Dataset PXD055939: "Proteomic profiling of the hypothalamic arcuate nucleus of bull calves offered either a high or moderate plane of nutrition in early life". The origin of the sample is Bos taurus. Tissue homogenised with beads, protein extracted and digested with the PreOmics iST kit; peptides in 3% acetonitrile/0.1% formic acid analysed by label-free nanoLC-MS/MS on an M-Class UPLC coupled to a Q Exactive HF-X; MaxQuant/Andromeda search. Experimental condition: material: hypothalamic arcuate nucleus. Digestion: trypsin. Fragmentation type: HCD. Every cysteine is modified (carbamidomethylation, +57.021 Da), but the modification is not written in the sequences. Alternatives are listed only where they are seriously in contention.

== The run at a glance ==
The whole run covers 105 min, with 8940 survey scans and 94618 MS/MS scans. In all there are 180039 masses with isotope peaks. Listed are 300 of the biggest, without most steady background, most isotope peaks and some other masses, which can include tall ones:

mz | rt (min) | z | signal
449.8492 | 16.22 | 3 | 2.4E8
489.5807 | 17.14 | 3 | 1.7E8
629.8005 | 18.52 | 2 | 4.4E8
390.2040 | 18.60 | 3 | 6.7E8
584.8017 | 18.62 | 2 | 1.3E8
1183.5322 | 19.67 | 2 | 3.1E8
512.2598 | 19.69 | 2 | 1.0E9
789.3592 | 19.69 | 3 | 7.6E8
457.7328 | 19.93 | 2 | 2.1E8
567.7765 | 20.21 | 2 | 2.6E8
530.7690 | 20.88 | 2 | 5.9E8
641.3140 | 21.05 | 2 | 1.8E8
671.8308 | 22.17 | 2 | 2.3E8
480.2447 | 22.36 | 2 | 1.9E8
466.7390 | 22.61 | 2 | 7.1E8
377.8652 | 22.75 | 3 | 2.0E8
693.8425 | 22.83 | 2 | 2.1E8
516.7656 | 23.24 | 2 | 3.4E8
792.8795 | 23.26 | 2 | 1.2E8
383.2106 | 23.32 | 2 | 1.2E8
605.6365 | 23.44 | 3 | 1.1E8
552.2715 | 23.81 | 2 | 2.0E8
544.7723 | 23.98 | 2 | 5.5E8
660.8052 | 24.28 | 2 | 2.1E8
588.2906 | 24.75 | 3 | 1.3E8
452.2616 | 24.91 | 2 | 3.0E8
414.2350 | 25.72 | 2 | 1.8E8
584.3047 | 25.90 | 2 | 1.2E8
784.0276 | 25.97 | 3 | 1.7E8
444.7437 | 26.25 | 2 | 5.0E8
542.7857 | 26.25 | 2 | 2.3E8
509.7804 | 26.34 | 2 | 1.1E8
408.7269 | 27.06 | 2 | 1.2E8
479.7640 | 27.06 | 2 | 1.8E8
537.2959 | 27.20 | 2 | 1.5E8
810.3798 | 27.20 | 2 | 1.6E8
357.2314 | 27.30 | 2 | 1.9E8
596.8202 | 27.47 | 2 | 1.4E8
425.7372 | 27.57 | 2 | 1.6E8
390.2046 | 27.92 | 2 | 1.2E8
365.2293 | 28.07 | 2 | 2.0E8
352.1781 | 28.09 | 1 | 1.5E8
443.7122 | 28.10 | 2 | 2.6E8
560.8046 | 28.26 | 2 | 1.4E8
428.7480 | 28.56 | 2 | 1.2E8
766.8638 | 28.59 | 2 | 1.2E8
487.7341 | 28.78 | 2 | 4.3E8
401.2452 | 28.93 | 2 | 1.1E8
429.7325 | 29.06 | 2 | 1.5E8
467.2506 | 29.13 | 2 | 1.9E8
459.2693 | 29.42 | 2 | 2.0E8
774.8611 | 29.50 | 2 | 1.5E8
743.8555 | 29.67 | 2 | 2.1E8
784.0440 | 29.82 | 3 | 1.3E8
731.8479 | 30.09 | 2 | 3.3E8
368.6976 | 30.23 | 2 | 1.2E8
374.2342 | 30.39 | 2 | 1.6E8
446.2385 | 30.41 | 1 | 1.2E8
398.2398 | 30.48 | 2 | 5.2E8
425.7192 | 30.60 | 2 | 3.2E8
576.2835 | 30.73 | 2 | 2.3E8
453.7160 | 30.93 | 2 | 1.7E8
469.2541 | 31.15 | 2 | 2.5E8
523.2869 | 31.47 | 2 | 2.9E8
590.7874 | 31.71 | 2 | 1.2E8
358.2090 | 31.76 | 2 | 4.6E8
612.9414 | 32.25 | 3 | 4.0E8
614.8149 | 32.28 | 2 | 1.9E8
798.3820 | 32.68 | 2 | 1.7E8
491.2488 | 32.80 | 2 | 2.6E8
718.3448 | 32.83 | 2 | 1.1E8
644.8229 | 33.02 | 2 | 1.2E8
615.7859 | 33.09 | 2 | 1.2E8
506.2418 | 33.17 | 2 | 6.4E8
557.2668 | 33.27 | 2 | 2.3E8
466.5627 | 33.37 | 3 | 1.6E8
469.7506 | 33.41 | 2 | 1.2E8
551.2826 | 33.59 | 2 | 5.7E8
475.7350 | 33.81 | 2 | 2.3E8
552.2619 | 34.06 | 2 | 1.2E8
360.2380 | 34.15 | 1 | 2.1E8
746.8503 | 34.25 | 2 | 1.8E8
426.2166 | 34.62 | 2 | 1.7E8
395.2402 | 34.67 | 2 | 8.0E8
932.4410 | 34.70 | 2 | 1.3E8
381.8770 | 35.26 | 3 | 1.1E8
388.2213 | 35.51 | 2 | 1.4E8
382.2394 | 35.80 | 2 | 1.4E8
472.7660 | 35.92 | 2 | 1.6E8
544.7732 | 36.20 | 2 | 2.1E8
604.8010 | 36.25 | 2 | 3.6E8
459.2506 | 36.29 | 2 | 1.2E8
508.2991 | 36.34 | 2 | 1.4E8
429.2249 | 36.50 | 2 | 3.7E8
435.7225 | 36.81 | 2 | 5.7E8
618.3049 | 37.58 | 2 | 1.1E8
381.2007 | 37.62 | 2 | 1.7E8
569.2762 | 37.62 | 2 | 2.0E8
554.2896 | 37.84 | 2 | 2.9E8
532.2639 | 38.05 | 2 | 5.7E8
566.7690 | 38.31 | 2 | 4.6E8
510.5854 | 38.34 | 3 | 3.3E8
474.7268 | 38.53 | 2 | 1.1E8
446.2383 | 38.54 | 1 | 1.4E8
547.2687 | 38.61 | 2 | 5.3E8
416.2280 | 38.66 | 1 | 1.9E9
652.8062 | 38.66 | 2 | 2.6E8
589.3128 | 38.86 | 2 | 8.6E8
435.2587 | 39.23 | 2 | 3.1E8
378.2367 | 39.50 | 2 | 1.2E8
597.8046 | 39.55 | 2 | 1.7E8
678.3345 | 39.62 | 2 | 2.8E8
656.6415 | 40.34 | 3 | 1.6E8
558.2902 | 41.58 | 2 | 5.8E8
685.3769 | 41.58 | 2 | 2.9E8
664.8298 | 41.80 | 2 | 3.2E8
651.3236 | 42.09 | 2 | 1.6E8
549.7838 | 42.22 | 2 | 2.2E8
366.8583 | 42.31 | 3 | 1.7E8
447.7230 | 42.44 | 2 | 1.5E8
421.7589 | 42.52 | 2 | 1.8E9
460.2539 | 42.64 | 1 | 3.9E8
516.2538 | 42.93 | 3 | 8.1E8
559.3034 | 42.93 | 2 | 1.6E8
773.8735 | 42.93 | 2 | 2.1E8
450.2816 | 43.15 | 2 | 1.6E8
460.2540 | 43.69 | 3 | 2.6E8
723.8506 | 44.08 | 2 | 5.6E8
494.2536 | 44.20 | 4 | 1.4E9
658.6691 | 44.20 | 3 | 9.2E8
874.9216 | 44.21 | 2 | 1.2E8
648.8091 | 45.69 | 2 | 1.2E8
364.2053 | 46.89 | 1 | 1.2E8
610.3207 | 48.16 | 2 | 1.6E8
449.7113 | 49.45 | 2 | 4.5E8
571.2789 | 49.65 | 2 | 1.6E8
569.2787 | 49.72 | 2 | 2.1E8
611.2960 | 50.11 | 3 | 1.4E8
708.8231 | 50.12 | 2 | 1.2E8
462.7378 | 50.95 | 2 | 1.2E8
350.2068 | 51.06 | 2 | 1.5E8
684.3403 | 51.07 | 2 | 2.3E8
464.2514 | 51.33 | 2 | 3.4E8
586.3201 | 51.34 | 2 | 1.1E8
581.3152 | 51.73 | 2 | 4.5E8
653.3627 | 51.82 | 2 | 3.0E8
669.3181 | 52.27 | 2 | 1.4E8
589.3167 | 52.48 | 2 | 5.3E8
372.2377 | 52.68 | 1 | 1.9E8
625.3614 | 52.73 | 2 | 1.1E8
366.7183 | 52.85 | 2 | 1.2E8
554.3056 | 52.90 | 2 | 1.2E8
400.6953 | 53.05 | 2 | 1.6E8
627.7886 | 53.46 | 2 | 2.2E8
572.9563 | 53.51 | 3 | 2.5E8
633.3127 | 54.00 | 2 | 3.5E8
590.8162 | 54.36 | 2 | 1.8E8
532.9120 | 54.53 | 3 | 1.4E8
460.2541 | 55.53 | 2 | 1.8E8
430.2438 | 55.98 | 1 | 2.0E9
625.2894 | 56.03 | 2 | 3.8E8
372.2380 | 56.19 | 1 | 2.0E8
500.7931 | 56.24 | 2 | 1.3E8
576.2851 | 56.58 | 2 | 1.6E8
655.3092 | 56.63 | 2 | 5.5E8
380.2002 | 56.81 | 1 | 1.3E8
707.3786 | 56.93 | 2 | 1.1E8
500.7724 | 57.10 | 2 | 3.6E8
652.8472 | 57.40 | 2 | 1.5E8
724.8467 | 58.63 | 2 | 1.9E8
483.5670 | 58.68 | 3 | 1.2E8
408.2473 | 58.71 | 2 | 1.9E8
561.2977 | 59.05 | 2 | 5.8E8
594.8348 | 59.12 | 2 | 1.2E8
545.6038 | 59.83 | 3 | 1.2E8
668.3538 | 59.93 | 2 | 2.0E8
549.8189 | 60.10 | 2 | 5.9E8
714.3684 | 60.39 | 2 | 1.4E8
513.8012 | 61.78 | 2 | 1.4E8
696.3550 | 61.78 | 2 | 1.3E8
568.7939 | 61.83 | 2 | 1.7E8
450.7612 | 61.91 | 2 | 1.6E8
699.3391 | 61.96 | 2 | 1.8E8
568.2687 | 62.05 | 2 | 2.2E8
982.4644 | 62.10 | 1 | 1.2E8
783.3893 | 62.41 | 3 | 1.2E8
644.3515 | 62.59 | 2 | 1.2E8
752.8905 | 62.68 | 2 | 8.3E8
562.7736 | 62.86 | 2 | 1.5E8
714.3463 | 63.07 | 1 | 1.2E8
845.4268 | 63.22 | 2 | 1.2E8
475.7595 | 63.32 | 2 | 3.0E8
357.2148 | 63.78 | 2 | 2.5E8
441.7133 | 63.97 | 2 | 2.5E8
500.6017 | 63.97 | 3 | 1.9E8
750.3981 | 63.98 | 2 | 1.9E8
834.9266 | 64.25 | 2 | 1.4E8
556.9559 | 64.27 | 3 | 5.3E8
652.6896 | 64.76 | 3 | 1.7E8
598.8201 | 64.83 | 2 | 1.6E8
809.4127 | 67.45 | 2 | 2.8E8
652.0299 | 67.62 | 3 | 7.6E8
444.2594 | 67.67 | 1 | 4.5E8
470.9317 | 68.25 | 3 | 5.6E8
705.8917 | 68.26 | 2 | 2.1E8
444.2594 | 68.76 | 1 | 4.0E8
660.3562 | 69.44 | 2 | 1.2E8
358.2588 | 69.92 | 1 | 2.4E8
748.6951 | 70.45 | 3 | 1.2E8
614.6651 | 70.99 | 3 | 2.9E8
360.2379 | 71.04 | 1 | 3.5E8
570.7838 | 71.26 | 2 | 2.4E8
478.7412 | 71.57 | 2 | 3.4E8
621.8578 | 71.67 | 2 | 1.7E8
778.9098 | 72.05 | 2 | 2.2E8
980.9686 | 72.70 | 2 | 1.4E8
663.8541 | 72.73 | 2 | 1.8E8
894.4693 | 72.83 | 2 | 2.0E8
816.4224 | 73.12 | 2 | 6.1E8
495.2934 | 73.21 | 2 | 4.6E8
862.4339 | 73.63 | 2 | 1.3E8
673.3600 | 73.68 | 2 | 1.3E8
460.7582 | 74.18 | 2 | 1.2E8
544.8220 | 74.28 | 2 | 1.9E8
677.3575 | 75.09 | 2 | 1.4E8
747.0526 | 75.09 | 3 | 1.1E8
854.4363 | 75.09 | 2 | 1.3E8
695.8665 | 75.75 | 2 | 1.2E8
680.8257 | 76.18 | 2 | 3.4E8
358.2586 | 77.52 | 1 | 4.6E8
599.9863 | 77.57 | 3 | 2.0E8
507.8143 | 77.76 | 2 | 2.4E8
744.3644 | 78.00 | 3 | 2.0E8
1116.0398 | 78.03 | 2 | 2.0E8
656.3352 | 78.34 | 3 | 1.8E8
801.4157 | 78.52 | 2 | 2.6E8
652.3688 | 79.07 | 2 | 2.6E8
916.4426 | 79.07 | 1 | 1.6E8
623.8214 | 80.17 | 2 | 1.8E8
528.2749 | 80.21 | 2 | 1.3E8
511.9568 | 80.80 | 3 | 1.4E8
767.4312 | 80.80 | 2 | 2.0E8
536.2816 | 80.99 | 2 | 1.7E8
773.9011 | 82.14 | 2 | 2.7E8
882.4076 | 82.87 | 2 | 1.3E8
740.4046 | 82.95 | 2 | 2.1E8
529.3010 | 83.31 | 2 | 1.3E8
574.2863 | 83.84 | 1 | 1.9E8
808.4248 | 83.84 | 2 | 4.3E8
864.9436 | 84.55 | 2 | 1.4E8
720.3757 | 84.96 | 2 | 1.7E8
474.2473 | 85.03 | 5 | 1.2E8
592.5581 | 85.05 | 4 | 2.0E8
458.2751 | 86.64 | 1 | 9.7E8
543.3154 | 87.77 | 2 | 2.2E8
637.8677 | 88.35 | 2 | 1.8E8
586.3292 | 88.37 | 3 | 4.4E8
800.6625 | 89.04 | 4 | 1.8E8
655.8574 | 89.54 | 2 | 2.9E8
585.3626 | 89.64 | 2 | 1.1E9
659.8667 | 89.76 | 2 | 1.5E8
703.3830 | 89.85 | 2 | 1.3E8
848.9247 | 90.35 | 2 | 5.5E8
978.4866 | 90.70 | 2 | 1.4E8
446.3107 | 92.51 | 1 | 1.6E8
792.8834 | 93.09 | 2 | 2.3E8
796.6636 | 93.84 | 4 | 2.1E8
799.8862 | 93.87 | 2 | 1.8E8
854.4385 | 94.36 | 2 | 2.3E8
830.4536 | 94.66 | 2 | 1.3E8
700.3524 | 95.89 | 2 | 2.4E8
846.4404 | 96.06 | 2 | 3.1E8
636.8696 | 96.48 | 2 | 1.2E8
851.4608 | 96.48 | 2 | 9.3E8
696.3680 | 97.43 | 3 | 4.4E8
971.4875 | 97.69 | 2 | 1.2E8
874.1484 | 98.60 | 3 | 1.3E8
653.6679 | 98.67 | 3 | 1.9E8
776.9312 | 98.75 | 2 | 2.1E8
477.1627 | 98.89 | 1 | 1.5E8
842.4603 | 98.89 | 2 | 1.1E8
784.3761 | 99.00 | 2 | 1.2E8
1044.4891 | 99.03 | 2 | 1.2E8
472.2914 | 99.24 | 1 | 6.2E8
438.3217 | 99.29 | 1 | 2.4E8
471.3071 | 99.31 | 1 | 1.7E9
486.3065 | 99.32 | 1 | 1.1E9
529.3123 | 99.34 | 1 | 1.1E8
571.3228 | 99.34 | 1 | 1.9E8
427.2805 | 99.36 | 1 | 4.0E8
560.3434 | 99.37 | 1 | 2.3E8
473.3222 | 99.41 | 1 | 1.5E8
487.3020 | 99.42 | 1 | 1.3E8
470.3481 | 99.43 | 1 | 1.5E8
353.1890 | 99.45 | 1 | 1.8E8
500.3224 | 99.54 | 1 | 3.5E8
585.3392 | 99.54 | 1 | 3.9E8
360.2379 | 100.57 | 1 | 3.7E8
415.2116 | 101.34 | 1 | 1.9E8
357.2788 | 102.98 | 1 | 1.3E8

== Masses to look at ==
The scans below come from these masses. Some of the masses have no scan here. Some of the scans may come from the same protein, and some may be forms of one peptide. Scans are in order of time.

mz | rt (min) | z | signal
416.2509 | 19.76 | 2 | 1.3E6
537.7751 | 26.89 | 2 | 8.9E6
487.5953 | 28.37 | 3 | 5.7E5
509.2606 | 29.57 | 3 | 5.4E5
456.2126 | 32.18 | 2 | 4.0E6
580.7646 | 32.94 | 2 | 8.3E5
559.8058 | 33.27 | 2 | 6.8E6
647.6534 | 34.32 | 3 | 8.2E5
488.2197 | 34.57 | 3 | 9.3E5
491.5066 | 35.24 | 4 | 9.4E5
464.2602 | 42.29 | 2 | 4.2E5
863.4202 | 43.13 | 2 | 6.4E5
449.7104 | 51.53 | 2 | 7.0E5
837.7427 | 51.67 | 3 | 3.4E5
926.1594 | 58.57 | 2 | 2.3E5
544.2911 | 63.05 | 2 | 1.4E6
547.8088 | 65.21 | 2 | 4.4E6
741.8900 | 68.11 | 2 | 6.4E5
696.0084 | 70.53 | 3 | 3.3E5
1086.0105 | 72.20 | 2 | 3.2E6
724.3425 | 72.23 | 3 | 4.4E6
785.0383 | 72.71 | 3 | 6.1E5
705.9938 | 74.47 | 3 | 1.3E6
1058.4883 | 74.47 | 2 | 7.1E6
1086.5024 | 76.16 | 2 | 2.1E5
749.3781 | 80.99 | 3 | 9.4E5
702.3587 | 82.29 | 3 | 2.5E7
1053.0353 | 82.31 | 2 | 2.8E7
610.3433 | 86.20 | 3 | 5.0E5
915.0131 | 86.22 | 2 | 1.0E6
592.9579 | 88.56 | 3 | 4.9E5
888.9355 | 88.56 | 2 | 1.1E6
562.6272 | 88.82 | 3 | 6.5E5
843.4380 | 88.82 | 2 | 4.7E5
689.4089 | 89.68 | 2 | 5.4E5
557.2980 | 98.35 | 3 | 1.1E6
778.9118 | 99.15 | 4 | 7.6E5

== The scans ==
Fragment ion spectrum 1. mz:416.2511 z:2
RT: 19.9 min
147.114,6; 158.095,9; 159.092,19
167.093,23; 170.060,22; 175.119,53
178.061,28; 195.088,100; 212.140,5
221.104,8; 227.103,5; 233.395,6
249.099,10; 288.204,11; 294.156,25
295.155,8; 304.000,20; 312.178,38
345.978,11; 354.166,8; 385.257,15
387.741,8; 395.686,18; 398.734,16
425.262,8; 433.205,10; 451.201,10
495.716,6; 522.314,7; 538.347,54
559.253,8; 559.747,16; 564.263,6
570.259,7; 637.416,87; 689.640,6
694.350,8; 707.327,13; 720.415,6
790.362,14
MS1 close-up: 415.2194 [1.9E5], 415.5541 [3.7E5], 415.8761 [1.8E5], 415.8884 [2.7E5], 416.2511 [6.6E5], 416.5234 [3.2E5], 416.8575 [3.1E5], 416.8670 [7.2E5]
Best hit: GHVLLHR [99%]
Marked peaks:
158.095	y1-NH3
167.093	a2
175.119	y1
195.088	b2
294.156	b3
295.155	y2-NH3
312.178	y2
387.741	y6(2+)
425.262	y3
538.347	y4
637.416	y5

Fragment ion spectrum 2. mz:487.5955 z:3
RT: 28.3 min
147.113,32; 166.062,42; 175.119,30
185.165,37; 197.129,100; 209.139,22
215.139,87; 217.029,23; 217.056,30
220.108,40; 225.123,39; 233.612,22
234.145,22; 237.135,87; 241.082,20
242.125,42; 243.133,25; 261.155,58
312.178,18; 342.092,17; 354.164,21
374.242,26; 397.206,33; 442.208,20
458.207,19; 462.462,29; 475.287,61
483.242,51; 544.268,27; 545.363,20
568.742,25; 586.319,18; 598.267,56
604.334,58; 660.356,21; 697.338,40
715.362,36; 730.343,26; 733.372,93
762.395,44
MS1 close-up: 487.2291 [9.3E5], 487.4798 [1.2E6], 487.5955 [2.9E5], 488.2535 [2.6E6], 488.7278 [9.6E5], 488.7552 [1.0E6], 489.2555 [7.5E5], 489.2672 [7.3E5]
Best hit: GERDTQTQAILTK [70%] / TLDWEIVELTNK [10%]
More than one peptide fits the precursor and some of the fragments.
Marked peaks (first sequence):
147.113	y1
458.207	b4
545.363	y5
Looks chimeric with: ELEETLNK (2+, m/z 488.25): b2 243.133, y2 261.155, y3 374.242, y4 475.287, y5 604.334, y6 733.372

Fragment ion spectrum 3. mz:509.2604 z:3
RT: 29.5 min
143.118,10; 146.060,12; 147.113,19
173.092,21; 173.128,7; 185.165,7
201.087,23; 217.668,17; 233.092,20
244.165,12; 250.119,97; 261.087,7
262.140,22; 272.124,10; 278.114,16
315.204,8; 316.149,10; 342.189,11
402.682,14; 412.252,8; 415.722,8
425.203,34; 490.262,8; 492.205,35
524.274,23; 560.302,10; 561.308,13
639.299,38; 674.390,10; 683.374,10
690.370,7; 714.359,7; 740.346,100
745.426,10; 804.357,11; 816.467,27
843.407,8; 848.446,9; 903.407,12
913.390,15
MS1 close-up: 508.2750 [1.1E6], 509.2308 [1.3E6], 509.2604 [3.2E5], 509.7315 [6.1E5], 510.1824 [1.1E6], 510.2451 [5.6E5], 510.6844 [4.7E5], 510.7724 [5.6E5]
Best hit: M[+15.9949]LREPAEPAAAEPK [90%]
Marked peaks:
147.113	y1
244.165	y2
342.189	y7(2+)
683.374	y7
714.359	b6
843.407	b7
Looks chimeric with: NYTDVYDK (2+, m/z 509.23): y2 262.140, b2 278.114, y3 425.203, y4 524.274, y5 639.299, y6 740.346, y7 903.407

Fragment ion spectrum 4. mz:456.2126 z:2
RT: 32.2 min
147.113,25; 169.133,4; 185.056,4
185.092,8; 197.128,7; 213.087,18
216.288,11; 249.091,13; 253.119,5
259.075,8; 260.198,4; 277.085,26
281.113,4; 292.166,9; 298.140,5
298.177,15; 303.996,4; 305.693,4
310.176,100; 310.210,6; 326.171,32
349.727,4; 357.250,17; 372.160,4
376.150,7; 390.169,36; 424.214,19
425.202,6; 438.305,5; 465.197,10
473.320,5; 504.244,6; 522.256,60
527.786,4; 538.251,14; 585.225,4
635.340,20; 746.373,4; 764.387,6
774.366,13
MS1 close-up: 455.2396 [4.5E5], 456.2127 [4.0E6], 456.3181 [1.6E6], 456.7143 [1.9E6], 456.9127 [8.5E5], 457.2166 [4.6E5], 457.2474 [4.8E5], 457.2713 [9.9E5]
Best hit: M[+15.9949]ELPDYK [99%]
Marked peaks:
147.113	y1
213.087	b2-CH4SO
249.091	a2
253.119	y4-NH3(2+)
259.075	b2-H2O
277.085	b2
292.166	y2-H2O
310.176	y2
326.171	b3-CH4SO
372.160	b3-H2O
376.150	int. PDY
390.169	b3
424.214	precursor-CH4SO(2+)
425.202	y3
504.244	y4-H2O
522.256	y4
538.251	b5-CH4SO
635.340	y5
746.373	y6-H2O
764.387	y6

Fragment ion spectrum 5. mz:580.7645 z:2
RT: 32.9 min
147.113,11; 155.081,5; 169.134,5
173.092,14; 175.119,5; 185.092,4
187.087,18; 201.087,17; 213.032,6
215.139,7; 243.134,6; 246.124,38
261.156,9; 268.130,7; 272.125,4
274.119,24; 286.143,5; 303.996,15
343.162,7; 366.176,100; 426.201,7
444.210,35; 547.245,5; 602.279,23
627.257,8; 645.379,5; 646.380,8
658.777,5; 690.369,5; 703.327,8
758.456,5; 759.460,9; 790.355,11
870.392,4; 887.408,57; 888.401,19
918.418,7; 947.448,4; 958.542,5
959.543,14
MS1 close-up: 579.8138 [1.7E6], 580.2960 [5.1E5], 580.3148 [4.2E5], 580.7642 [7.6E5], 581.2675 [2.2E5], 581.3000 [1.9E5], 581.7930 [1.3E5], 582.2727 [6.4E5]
Best hit: SWPSTPEDNK [99%]
Marked peaks:
147.113	y1
185.092	int. PS
246.124	a2
261.156	y2
274.119	b2
343.162	y6-H2O(2+)
444.210	y8(2+)
602.279	y5
703.327	y6
790.355	y7
870.392	y8-NH3
887.408	y8

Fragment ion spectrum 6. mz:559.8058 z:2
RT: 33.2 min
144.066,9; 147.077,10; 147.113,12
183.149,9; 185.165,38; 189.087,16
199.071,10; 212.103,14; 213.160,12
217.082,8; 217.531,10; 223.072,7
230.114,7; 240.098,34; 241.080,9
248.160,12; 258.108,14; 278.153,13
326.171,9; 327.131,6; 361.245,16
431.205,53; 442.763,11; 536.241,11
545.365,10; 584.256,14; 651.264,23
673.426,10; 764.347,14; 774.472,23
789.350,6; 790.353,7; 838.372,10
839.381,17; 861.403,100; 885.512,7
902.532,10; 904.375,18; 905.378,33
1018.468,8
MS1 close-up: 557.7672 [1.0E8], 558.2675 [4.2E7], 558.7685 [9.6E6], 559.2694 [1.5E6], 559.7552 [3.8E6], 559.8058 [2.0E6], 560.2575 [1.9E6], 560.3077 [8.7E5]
Best hit: DTQTQAILTK [99%]
Marked peaks:
147.113	y1
189.087	a2
199.071	b2-H2O
217.082	b2
248.160	y2
327.131	b3-H2O
361.245	y3
442.763	y8-H2O(2+)
545.365	y5
673.426	y6
774.472	y7
885.512	y8-NH3
902.532	y8

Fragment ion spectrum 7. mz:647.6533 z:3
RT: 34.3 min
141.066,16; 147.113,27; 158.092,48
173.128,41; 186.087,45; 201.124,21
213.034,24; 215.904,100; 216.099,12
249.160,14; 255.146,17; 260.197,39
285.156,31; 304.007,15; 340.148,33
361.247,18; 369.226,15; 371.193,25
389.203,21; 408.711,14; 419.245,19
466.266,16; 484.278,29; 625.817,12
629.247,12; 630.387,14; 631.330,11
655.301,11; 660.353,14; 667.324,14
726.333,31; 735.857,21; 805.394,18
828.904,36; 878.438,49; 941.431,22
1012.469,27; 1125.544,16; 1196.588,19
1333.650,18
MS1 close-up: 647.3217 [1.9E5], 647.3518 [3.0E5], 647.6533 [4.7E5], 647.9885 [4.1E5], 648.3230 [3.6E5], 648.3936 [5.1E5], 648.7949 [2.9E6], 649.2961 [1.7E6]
Best hit: NAVSVHHALASQATDYEK [99%]
Marked peaks:
147.113	y1
158.092	a2
186.087	b2
216.099	int. SQ
285.156	b3
408.711	b8(2+)
655.301	y5
667.324	y12(2+)
726.333	y6
735.857	y13(2+)
828.904	y15(2+)
878.438	y16(2+)
941.431	y8
1012.469	y9
1125.544	y10
1196.588	y11
1333.650	y12

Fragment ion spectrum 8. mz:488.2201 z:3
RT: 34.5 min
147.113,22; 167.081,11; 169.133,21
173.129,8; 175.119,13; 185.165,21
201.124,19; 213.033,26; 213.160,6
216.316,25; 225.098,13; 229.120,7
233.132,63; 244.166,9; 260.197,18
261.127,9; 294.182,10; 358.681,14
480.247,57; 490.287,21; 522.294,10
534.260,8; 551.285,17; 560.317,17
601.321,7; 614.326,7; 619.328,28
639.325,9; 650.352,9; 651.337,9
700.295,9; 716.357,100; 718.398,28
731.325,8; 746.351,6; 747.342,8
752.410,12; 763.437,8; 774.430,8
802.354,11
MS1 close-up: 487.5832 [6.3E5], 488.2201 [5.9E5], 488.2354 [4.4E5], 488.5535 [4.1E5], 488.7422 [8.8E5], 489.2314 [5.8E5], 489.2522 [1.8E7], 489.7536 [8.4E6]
Best hit: SEHQQDSEDLFK [90%]
Marked peaks:
147.113	y1
294.182	y2
522.294	y4
651.337	y5

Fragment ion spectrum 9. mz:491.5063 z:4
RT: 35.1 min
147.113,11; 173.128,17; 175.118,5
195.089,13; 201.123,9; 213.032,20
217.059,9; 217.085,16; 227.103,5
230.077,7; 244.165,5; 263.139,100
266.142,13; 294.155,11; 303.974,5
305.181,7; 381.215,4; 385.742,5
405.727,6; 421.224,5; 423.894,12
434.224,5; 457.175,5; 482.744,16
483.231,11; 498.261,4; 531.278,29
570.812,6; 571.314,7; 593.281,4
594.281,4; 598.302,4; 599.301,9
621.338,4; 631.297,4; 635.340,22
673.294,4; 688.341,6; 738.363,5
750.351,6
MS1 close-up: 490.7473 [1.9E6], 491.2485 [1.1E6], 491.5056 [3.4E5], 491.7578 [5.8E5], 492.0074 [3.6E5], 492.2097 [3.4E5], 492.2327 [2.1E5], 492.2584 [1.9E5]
Best hit: GHVLLHRTPEEYPESAK [99%]
Marked peaks:
147.113	y1
195.089	b2
201.123	y2-NH3
266.142	y5(2+)
294.155	b3
305.181	y3
423.894	b11(3+)
434.224	y4
531.278	y5
570.812	b10(2+)
571.314	b10(2+) M+1
635.340	b11(2+)

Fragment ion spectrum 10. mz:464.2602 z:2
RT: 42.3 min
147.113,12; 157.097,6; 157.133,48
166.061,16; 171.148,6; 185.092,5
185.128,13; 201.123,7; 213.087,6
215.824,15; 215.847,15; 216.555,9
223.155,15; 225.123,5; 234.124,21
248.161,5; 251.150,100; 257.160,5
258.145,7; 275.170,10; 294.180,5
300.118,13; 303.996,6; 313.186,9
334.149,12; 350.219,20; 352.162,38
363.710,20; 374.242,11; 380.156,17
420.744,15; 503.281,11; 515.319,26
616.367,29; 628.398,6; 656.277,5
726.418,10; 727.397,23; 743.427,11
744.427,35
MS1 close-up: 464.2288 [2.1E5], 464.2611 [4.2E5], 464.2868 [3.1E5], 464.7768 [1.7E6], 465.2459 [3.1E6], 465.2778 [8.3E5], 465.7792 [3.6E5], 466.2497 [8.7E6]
Best hit: SPDIPLSAK [99%]
Marked peaks:
147.113	y1
157.097	a2
185.092	b2
201.123	y2-NH3
300.118	b3
420.744	y8(2+)
515.319	y5
628.398	y6
743.427	y7

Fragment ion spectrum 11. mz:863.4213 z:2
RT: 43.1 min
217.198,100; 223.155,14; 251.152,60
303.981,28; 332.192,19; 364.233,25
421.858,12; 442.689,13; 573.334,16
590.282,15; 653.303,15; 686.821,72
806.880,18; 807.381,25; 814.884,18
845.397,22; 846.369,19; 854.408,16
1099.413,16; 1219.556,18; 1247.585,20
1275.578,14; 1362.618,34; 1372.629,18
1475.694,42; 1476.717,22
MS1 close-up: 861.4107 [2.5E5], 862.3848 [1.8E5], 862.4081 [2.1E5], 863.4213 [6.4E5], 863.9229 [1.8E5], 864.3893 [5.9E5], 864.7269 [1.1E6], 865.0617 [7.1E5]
Best hit: IHIDSEAQDGSPLTSR [90%]
Marked peaks:
223.155	a2
251.152	b2
364.233	b3
573.334	y5
806.880	y15(2+)
807.381	y15(2+) M+1
854.408	precursor-H2O(2+)
1247.585	y12
1362.618	y13
1475.694	y14

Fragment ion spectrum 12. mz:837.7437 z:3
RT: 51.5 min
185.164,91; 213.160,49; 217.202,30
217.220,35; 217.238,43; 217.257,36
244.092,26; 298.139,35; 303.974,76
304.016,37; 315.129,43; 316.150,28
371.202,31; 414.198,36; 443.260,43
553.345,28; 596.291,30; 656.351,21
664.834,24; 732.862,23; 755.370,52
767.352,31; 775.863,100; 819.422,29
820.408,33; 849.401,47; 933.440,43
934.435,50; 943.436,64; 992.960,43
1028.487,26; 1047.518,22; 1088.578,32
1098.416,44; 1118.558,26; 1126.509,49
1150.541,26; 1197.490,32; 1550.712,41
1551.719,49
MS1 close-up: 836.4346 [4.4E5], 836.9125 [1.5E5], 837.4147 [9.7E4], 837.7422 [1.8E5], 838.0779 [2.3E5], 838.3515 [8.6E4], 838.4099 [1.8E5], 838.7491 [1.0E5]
Best hit: VLDGAAVSTFPAQQGGQEPDTASHK [90%]
Marked peaks:
185.164	a2
213.160	b2
244.092	int. DGA
315.129	int. GQE
371.202	y3
755.370	y7
767.352	y15-NH3(2+)
775.863	y15(2+)
849.401	y16(2+)
934.435	y18-H2O(2+)
943.436	y18(2+)
992.960	y19(2+)
1028.487	y20(2+)
1126.509	y11
1550.712	y15
1551.719	y15 M+1

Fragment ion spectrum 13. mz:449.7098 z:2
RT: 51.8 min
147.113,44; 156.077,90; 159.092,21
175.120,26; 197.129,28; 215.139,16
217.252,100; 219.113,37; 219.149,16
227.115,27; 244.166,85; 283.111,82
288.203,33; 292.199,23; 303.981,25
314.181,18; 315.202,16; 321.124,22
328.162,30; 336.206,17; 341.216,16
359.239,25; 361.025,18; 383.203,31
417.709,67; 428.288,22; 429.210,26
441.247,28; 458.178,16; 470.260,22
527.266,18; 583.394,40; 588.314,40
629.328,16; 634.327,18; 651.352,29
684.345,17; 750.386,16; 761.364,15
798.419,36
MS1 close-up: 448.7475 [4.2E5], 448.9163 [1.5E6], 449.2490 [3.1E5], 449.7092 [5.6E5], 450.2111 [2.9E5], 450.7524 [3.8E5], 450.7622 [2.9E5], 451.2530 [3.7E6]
Best hit: no confident match

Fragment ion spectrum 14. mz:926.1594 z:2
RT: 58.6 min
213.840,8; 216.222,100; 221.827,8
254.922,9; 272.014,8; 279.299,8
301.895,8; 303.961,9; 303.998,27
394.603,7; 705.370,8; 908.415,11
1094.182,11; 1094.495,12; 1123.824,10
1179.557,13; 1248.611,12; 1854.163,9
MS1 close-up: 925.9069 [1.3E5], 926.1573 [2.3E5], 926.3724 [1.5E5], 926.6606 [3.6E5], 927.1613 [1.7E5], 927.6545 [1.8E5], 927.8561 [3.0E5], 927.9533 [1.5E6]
Best hit: no confident match

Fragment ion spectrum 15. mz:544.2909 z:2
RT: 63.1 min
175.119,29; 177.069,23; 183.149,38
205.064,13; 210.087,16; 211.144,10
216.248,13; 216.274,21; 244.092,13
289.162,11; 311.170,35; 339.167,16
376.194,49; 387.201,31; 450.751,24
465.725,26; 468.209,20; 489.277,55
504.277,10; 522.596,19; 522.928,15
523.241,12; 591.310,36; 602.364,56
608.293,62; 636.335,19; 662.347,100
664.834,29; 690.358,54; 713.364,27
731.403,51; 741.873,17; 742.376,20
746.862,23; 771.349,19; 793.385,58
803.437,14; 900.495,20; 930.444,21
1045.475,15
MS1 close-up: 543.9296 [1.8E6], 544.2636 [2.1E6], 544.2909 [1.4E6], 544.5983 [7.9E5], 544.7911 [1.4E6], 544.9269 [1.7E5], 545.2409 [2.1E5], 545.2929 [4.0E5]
Best hit: EGGLELLSGGR [99%]
Marked peaks:
175.119	y1
244.092	b3
289.162	y3
339.167	b4-H2O
376.194	y4
468.209	b5-H2O
489.277	y5
602.364	y6
731.403	y7
Looks chimeric with: M[+15.9949]GPLGLDHMASSIER (3+, m/z 543.93): b2 205.064, y4 504.277, y5 591.310, y6 662.347, y7 793.385, y8 930.444, y9 1045.475

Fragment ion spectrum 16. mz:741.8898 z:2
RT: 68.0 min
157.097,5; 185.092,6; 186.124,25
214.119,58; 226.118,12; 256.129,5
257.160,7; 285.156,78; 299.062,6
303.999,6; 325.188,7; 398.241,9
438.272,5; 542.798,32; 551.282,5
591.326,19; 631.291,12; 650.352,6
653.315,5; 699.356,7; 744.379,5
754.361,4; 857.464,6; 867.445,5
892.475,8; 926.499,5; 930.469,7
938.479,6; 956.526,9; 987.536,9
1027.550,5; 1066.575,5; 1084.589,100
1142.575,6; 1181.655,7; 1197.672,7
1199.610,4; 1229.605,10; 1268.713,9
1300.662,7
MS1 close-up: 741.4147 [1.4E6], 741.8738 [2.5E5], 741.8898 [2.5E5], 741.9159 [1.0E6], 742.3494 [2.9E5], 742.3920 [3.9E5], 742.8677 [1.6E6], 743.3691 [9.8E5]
Best hit: DSVPQVLLPEEEK [99%]
Marked peaks:
325.188	int. VPQ
438.272	int. PQVL
542.798	y9(2+)
591.326	y10(2+)
631.291	y5
744.379	y6
857.464	y7
956.526	y8
1066.575	y9-H2O
1084.589	y9
1181.655	y10
Looks chimeric with: SPASDTYIVFGEAK (2+, m/z 742.87): b2 185.092, b3 256.129, y5 551.282, y6 650.352, y8 926.499, y9 1027.550, y10 1142.575, y11 1229.605

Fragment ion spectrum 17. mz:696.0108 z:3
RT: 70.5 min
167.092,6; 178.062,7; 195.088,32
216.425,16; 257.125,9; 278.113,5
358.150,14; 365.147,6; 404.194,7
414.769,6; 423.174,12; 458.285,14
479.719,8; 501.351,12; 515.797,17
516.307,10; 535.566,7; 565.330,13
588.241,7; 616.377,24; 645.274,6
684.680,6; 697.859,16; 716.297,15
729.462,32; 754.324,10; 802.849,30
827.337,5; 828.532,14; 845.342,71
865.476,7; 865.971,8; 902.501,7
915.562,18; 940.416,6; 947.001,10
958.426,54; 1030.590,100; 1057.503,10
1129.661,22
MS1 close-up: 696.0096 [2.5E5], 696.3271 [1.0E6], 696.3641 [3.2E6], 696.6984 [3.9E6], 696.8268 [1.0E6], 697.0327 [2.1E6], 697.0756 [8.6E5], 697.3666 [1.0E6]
Best hit: TVCAHEELLRADLCRDK [45%]
Marked peaks:
827.337	b7
940.416	b8
Looks chimeric with: GHYTEGAELVDSVLDVVRK (3+, m/z 696.36): b2 195.088, b3 358.150, y4 501.351, b5 588.241, y5 616.377, b7 716.297, y6 729.462, y7 828.532, b8 845.342, y8 915.562, b9 958.426, y9 1030.590, y10 1129.661

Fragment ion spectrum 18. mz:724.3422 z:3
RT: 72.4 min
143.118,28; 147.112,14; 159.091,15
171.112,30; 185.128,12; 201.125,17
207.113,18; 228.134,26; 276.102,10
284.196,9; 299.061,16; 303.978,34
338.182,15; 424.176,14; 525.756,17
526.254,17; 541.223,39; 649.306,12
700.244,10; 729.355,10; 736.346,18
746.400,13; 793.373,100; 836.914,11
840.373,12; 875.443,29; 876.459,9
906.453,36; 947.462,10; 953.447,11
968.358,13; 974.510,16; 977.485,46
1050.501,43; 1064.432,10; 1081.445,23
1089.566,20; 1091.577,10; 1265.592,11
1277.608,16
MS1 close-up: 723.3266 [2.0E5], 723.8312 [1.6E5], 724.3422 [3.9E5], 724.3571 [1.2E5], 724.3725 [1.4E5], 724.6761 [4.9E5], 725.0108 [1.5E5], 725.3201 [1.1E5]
Best hit: SFCSM[+15.9949]AGPNLIAIGSSESAQK [90%]
Marked peaks:
147.112	y1
207.113	a2
276.102	int. M[+15.9949]AG
649.306	y6
700.244	b6
736.346	y7
793.373	y8
836.914	y17-NH3(2+)
906.453	y9
968.358	b9
977.485	y10
1081.445	b10

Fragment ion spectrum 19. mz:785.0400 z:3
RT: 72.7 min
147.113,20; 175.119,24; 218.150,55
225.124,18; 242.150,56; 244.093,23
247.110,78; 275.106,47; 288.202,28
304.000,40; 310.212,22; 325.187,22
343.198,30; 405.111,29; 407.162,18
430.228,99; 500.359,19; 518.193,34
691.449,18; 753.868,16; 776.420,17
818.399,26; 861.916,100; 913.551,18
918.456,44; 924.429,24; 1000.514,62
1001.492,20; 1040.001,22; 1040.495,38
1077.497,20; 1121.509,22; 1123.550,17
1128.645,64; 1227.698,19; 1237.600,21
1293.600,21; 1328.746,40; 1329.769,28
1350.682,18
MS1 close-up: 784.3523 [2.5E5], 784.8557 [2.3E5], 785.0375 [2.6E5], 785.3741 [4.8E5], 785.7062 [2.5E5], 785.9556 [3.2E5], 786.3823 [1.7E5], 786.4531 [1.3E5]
Best hit: ICDQ[+0.9840]ISDAVLDAHLQQDPDAK [40%]
Marked peaks:
147.113	y1
218.150	y2
405.111	int. CDQ[+0.9840]
430.228	y4
518.193	b4
818.399	y15(2+)
861.916	y16(2+)
918.456	y17(2+)
1040.495	y19(2+)
1237.600	y11
1350.682	y12

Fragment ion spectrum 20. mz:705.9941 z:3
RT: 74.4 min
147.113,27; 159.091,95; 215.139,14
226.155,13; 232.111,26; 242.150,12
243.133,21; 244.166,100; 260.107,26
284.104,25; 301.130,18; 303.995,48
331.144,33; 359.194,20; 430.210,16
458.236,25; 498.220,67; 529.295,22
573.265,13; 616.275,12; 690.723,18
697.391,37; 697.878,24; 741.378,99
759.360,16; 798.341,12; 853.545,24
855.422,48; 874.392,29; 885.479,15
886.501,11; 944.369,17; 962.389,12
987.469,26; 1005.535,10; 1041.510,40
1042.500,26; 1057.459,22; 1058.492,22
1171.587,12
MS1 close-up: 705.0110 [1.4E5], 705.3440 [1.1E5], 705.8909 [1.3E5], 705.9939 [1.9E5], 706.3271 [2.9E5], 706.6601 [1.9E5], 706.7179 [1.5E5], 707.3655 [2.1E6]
Best hit: CVAVGESDGSIWNPDGIDPK [99%]
Marked peaks:
147.113	y1
159.091	W immonium
226.155	y2-H2O
232.111	a2
244.166	y2
260.107	b2
301.130	int. WN
331.144	b3
359.194	y3
430.210	b4
498.220	int. PDGID
529.295	y5
616.275	b6
741.378	y7
855.422	y8
962.389	b10
1057.459	b11-H2O
1058.492	precursor(2+)

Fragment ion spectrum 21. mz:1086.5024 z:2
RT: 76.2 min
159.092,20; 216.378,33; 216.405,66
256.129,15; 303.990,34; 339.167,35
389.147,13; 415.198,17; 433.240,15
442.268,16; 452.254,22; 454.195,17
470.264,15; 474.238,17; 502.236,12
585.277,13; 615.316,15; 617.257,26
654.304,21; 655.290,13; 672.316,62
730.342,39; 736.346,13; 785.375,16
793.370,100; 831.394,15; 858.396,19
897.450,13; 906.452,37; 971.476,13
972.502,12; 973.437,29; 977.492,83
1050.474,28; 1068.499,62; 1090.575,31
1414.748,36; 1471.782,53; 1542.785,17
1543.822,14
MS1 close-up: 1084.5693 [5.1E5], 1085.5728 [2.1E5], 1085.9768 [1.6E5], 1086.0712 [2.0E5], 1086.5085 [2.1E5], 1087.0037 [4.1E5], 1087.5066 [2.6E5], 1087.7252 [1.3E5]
Best hit: no peptide assigned

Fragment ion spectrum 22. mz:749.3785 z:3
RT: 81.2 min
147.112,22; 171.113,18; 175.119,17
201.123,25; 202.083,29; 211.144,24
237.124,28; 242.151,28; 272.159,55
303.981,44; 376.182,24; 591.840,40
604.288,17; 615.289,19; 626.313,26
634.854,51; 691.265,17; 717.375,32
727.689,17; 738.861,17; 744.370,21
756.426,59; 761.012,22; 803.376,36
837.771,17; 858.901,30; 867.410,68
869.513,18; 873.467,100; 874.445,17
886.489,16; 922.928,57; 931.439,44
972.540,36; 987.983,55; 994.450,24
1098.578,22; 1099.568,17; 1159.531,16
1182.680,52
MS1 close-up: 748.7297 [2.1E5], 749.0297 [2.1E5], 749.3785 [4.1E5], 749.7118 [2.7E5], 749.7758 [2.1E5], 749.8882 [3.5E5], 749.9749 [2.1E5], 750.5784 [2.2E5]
Best hit: TGLLQQEEMEAQLRDLESR [90%]
Marked peaks:
175.119	y1
272.159	b3
738.861	y12(2+)
803.376	y13(2+)
858.901	y14-NH3(2+)
867.410	y14(2+)
922.928	y15-NH3(2+)
931.439	y15(2+)
987.983	y16(2+)
1159.531	b10

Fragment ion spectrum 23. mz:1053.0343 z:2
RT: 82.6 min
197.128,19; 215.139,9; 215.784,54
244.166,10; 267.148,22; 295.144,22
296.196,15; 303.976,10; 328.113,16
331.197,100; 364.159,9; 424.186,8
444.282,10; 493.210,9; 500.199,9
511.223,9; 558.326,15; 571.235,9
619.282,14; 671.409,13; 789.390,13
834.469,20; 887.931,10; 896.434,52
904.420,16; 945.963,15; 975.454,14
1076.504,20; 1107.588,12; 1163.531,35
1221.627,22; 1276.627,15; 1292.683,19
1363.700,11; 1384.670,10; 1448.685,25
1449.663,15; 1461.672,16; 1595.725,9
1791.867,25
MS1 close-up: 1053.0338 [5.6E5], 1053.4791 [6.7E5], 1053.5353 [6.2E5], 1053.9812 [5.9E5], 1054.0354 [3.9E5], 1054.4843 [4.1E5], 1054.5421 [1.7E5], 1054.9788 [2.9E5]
Best hit: LTVPDDTAANCIYLNIPSK [99%]
Marked peaks:
197.128	b2-H2O
215.139	b2
296.196	b3-H2O
328.113	int. PDD
331.197	y3
444.282	y4
500.199	int. PDDTA
558.326	y5
571.235	int. PDDTAA
671.409	y6
834.469	y7
887.931	y16-NH3(2+)
896.434	y16(2+)
945.963	y17(2+)
1107.588	y9
1221.627	y10
1292.683	y11
1363.700	y12
1791.867	y16

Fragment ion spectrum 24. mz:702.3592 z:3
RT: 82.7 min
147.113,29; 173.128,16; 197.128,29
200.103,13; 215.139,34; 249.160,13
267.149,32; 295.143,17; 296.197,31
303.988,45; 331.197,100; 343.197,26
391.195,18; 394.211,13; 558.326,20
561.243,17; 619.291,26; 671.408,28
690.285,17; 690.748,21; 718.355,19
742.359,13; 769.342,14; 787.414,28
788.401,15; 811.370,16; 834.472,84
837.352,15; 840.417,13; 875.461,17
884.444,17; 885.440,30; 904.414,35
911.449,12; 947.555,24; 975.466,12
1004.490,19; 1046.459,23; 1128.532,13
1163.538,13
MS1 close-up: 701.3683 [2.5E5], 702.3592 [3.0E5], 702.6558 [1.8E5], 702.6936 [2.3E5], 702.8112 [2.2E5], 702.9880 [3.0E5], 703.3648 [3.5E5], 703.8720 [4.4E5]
Same neutral mass as scan 23, in a different charge state and at about the same time. Shared peaks include that scan's b2, y3, y5, y6 and y7.
Best hit: LTVPDDTAANCIYLNIPSK [99%]
Marked peaks:
147.113	y1
197.128	b2-H2O
215.139	b2
296.197	b3-H2O
331.197	y3
391.195	int. YLN
558.326	y5
671.408	y6
742.359	b7
834.472	y7
884.444	b9
947.555	y8

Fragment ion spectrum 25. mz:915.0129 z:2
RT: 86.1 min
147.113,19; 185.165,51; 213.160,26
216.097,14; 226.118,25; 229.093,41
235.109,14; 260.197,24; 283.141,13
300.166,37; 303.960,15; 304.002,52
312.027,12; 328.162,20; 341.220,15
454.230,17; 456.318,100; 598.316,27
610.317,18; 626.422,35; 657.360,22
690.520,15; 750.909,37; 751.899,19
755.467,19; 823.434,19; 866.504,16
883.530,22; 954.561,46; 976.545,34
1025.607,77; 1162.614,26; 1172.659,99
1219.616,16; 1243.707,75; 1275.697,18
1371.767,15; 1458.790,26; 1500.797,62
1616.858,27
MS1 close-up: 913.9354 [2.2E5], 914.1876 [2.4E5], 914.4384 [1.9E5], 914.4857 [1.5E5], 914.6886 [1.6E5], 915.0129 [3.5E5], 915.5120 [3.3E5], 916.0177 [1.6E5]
Best hit: VISASQAFAAQEGLPVLK [99%]
Marked peaks:
147.113	y1
185.165	a2
213.160	b2
216.097	int. SQ
260.197	y2
456.318	y4
626.422	y6
657.360	b7
755.467	y7
866.504	y8-NH3
883.530	y8
954.561	y9
1025.607	y10
1172.659	y11
1243.707	y12
1371.767	y13
1458.790	y14
1616.858	y16

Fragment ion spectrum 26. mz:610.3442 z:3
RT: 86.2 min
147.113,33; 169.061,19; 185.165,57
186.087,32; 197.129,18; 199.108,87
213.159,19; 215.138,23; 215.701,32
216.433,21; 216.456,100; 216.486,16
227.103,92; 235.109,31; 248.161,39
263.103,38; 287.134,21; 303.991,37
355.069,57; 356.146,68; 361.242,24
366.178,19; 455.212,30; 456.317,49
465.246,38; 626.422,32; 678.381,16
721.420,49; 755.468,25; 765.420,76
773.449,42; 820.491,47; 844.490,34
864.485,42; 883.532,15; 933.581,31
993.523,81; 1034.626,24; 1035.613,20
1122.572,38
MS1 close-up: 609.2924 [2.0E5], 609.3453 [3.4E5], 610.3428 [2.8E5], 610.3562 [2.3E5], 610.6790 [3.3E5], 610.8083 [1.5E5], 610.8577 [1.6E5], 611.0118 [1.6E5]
Same neutral mass as scan 25, in a different charge state and at about the same time. The peaks in common include that scan's b2, y1, y4, y6, y7 and y8.
Best hit: VISASQAFAAQEGLPVLK [90%]
Marked peaks:
147.113	y1
185.165	a2
213.159	b2
456.317	y4
626.422	y6
755.468	y7
765.420	y15(2+)
883.532	y8
Looks chimeric with: GQTLVVQFTVK (2+, m/z 610.36): b2 186.087, b3 287.134, y6 721.420, y7 820.491, y8 933.581, y9 1034.626

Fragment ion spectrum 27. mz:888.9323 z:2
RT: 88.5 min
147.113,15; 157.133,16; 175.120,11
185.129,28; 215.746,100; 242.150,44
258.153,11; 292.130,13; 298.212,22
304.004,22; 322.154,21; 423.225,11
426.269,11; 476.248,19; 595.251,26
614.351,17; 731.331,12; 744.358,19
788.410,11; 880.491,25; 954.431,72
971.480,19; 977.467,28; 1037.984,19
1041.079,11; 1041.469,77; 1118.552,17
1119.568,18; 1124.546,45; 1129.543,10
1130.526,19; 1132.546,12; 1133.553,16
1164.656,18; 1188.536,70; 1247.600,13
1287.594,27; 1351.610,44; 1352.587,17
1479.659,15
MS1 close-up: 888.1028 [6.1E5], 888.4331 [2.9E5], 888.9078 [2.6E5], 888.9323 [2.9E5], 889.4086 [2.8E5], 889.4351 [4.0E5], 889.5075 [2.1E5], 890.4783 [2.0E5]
Best hit: ALIQYFSPYVSADM[+15.9949]R [99%]
Marked peaks:
157.133	a2
175.120	y1
185.129	b2
242.150	int. IQ
292.130	int. QY
298.212	b3
322.154	y2
426.269	b4
595.251	y5
731.331	y12-H2O(2+)
954.431	y8
977.467	y9-CH4SO
1041.469	y9
1188.536	y10
1287.594	y11-CH4SO
1351.610	y11
1479.659	y12
Looks chimeric with: ANDTQEFNLSAYFEK (2+, m/z 888.91): y1 147.113, y3 423.225, y6 744.358, y8 971.480, y9 1118.552, y10 1247.600

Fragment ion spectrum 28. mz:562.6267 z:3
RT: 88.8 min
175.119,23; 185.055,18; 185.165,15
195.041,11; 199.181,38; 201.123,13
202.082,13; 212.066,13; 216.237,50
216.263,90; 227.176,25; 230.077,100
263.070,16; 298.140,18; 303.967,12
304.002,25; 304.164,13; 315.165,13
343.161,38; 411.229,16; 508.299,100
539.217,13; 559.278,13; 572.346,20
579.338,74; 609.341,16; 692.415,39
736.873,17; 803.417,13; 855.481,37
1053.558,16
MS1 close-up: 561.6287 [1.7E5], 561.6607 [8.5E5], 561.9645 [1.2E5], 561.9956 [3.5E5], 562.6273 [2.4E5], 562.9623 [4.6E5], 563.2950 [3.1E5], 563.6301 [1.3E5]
Best hit: DNLLLDM[+15.9949]YLAPHVR [99%]
Marked peaks:
175.119	y1
199.181	int. LL-CO
202.082	a2
212.066	b2-H2O
227.176	int. LL
230.077	b2
263.070	int. DM[+15.9949]
315.165	a3
343.161	b3
508.299	y4
539.217	int. LDM[+15.9949]Y
559.278	y9(2+)
579.338	y5
692.415	y6
855.481	y7

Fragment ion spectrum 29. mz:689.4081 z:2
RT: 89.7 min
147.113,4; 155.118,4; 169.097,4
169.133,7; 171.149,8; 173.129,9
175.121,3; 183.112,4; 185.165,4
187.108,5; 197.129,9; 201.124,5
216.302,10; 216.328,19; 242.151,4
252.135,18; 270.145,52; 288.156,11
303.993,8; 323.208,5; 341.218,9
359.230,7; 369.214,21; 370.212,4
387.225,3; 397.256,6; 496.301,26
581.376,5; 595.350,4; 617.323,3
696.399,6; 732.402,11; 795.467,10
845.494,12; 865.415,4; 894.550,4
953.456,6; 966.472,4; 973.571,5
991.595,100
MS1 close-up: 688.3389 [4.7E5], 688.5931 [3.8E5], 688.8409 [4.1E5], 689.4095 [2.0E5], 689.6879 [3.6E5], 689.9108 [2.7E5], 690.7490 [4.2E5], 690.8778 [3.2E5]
Best hit: VSTVPVVDALHLK [99%]
Marked peaks:
147.113	y1
169.097	b2-H2O
169.133	int. VP-CO
173.129	int. TV-CO
183.112	int. TV-H2O
187.108	b2
197.129	int. VP
201.124	int. TV
270.145	b3-H2O
288.156	b3
359.230	a4
369.214	b4-H2O
387.225	b4
397.256	y3
496.301	y9(2+)
581.376	y5
595.350	int. PVVDAL
696.399	y6
795.467	y7
894.550	y8
973.571	y9-H2O
991.595	y9

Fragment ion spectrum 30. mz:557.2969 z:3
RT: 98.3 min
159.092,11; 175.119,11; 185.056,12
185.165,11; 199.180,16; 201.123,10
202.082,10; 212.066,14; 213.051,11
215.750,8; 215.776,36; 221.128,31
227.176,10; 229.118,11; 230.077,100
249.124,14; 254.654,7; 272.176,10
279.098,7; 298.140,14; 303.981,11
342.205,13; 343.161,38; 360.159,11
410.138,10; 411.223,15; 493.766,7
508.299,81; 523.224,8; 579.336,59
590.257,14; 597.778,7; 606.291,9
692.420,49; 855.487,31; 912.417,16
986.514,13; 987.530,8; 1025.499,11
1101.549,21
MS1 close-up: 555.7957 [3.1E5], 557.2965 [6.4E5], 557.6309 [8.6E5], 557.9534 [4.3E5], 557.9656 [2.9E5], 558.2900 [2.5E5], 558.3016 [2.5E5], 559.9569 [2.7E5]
Against scan 28, the neutral mass is about 15.99 Da lighter. Recurring here: scan 28's b2, b3, y1, y4, y5, y6 and y7.
Best hit: DNLLLDMYLAPHVR [99%]
Marked peaks:
175.119	y1
199.180	int. LL-CO
201.123	int. LD-CO
202.082	a2
212.066	b2-H2O
213.051	b2-NH3
227.176	int. LL
229.118	int. LD
230.077	b2
254.654	y4(2+)
342.205	int. LLD
343.161	b3
360.159	int. LDM
410.138	int. DMY
493.766	y8(2+)
508.299	y4
523.224	int. LDMY
579.336	y5
692.420	y6
855.487	y7
1101.549	y9

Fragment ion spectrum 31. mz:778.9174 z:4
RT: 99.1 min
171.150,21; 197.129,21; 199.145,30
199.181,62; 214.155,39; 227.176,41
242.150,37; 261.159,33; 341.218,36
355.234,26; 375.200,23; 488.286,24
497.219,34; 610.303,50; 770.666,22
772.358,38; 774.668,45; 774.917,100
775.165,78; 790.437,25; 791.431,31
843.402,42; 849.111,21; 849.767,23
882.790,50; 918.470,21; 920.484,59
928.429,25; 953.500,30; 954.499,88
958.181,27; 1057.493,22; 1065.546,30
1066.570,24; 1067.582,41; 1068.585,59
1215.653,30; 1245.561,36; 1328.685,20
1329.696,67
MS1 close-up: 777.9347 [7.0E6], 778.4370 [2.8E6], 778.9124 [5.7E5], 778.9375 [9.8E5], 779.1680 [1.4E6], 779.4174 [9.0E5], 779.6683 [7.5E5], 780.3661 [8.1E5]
Best hit: DHMLIPVSNSELEKVDGLLTCSSVLINK selected as M+1 [45%]
Marked peaks:
261.159	y2
497.219	b4
610.303	b5
920.484	y8

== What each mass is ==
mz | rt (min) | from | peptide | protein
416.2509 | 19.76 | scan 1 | GHVLLHR | DDAH1
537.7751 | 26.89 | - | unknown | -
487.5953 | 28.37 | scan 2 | GERDTQTQAILTK (uncertain) | GPS1, if the peptide is right
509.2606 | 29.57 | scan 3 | M[+15.9949]LREPAEPAAAEPK | PDLIM4
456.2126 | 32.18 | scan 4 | M[+15.9949]ELPDYK | NDUFB3
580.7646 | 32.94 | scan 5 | SWPSTPEDNK | PDLIM4
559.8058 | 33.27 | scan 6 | DTQTQAILTK | GPS1
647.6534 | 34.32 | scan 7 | NAVSVHHALASQATDYEK | PSD3
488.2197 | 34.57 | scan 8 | SEHQQDSEDLFK | SUN2
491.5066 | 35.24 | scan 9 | GHVLLHRTPEEYPESAK | DDAH1
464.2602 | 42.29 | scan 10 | SPDIPLSAK | PSD3
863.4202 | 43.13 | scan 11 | IHIDSEAQDGSPLTSR | PDLIM4
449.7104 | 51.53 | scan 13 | unknown | -
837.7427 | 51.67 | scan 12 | VLDGAAVSTFPAQQGGQEPDTASHK | PSD3
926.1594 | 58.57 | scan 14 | unknown | -
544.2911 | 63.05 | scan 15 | EGGLELLSGGR | PSD3
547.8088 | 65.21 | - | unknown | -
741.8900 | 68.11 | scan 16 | DSVPQVLLPEEEK | ARHGEF6
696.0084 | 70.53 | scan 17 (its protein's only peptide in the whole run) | TVCAHEELLRADLCRDK (only a guess) | MFAP2, if the peptide is right (rests on one peptide)
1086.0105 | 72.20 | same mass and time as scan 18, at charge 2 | SFCSM[+15.9949]AGPNLIAIGSSESAQK | DDAH1
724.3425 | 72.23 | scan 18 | SFCSM[+15.9949]AGPNLIAIGSSESAQK | DDAH1
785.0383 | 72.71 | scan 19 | ICDQ[+0.9840]ISDAVLDAHLQQDPDAK (only a guess) | MAT2A, if the peptide is right
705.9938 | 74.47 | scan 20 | CVAVGESDGSIWNPDGIDPK | a variant or close relative of GLUD1
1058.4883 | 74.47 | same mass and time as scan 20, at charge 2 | CVAVGESDGSIWNPDGIDPK | a variant or close relative of GLUD1
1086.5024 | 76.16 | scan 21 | unknown | -
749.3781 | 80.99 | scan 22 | TGLLQQEEMEAQLRDLESR | SUN2
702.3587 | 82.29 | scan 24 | LTVPDDTAANCIYLNIPSK | DDAH1
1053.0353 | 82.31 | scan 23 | LTVPDDTAANCIYLNIPSK | DDAH1
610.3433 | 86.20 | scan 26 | VISASQAFAAQEGLPVLK | AGPAT5
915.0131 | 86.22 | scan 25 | VISASQAFAAQEGLPVLK | AGPAT5
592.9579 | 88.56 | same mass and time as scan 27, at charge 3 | ALIQYFSPYVSADM[+15.9949]R | GPS1
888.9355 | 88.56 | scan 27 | ALIQYFSPYVSADM[+15.9949]R | GPS1
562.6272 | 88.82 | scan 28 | DNLLLDM[+15.9949]YLAPHVR | GPS1
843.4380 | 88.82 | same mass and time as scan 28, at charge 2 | DNLLLDM[+15.9949]YLAPHVR | GPS1
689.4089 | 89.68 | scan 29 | VSTVPVVDALHLK | DDAH1
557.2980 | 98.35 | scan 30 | DNLLLDMYLAPHVR | GPS1
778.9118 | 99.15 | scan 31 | DHMLIPVSNSELEKVDGLLTCSSVLINK selected as M+1 (only a guess) | DDAH1, if the peptide is right

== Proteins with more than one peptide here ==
- Scans 1, 9, 18, 23, 24 and 29: 5 peptides of N(G),N(G)-dimethylarginine dimethylaminohydrolase 1 (DDAH1, P56965). These scans cover residues 163-196 and 212-247 of its 285 residues. Scan 31 may belong here too.
- Scans 3, 5 and 11: 3 peptides of PDZ and LIM domain protein 4 (PDLIM4, Q3T005). These scans cover residues 87-96, 102-117 and 194-207 of its 331 residues.
- Scans 6, 27, 28 and 30: 3 peptides of COP9 signalosome complex subunit 1 (GPS1, A0AAA9S1F3). These scans cover residues 458-467, 569-582 and 592-606 of its 710 residues. Scan 2 may belong here too.
- Scans 7, 10, 12 and 15: 4 peptides of Pleckstrin and Sec7 domain containing 3 (PSD3, A0AAA9SYK3). These scans cover residues 250-274, 289-297, 913-930 and 1059-1069 of its 1117 residues.
- Scans 8 and 22: 2 peptides of Sad1 and UNC84 domain containing 2 (SUN2, F6PTU3). These scans cover residues 472-483 and 581-599 of its 825 residues.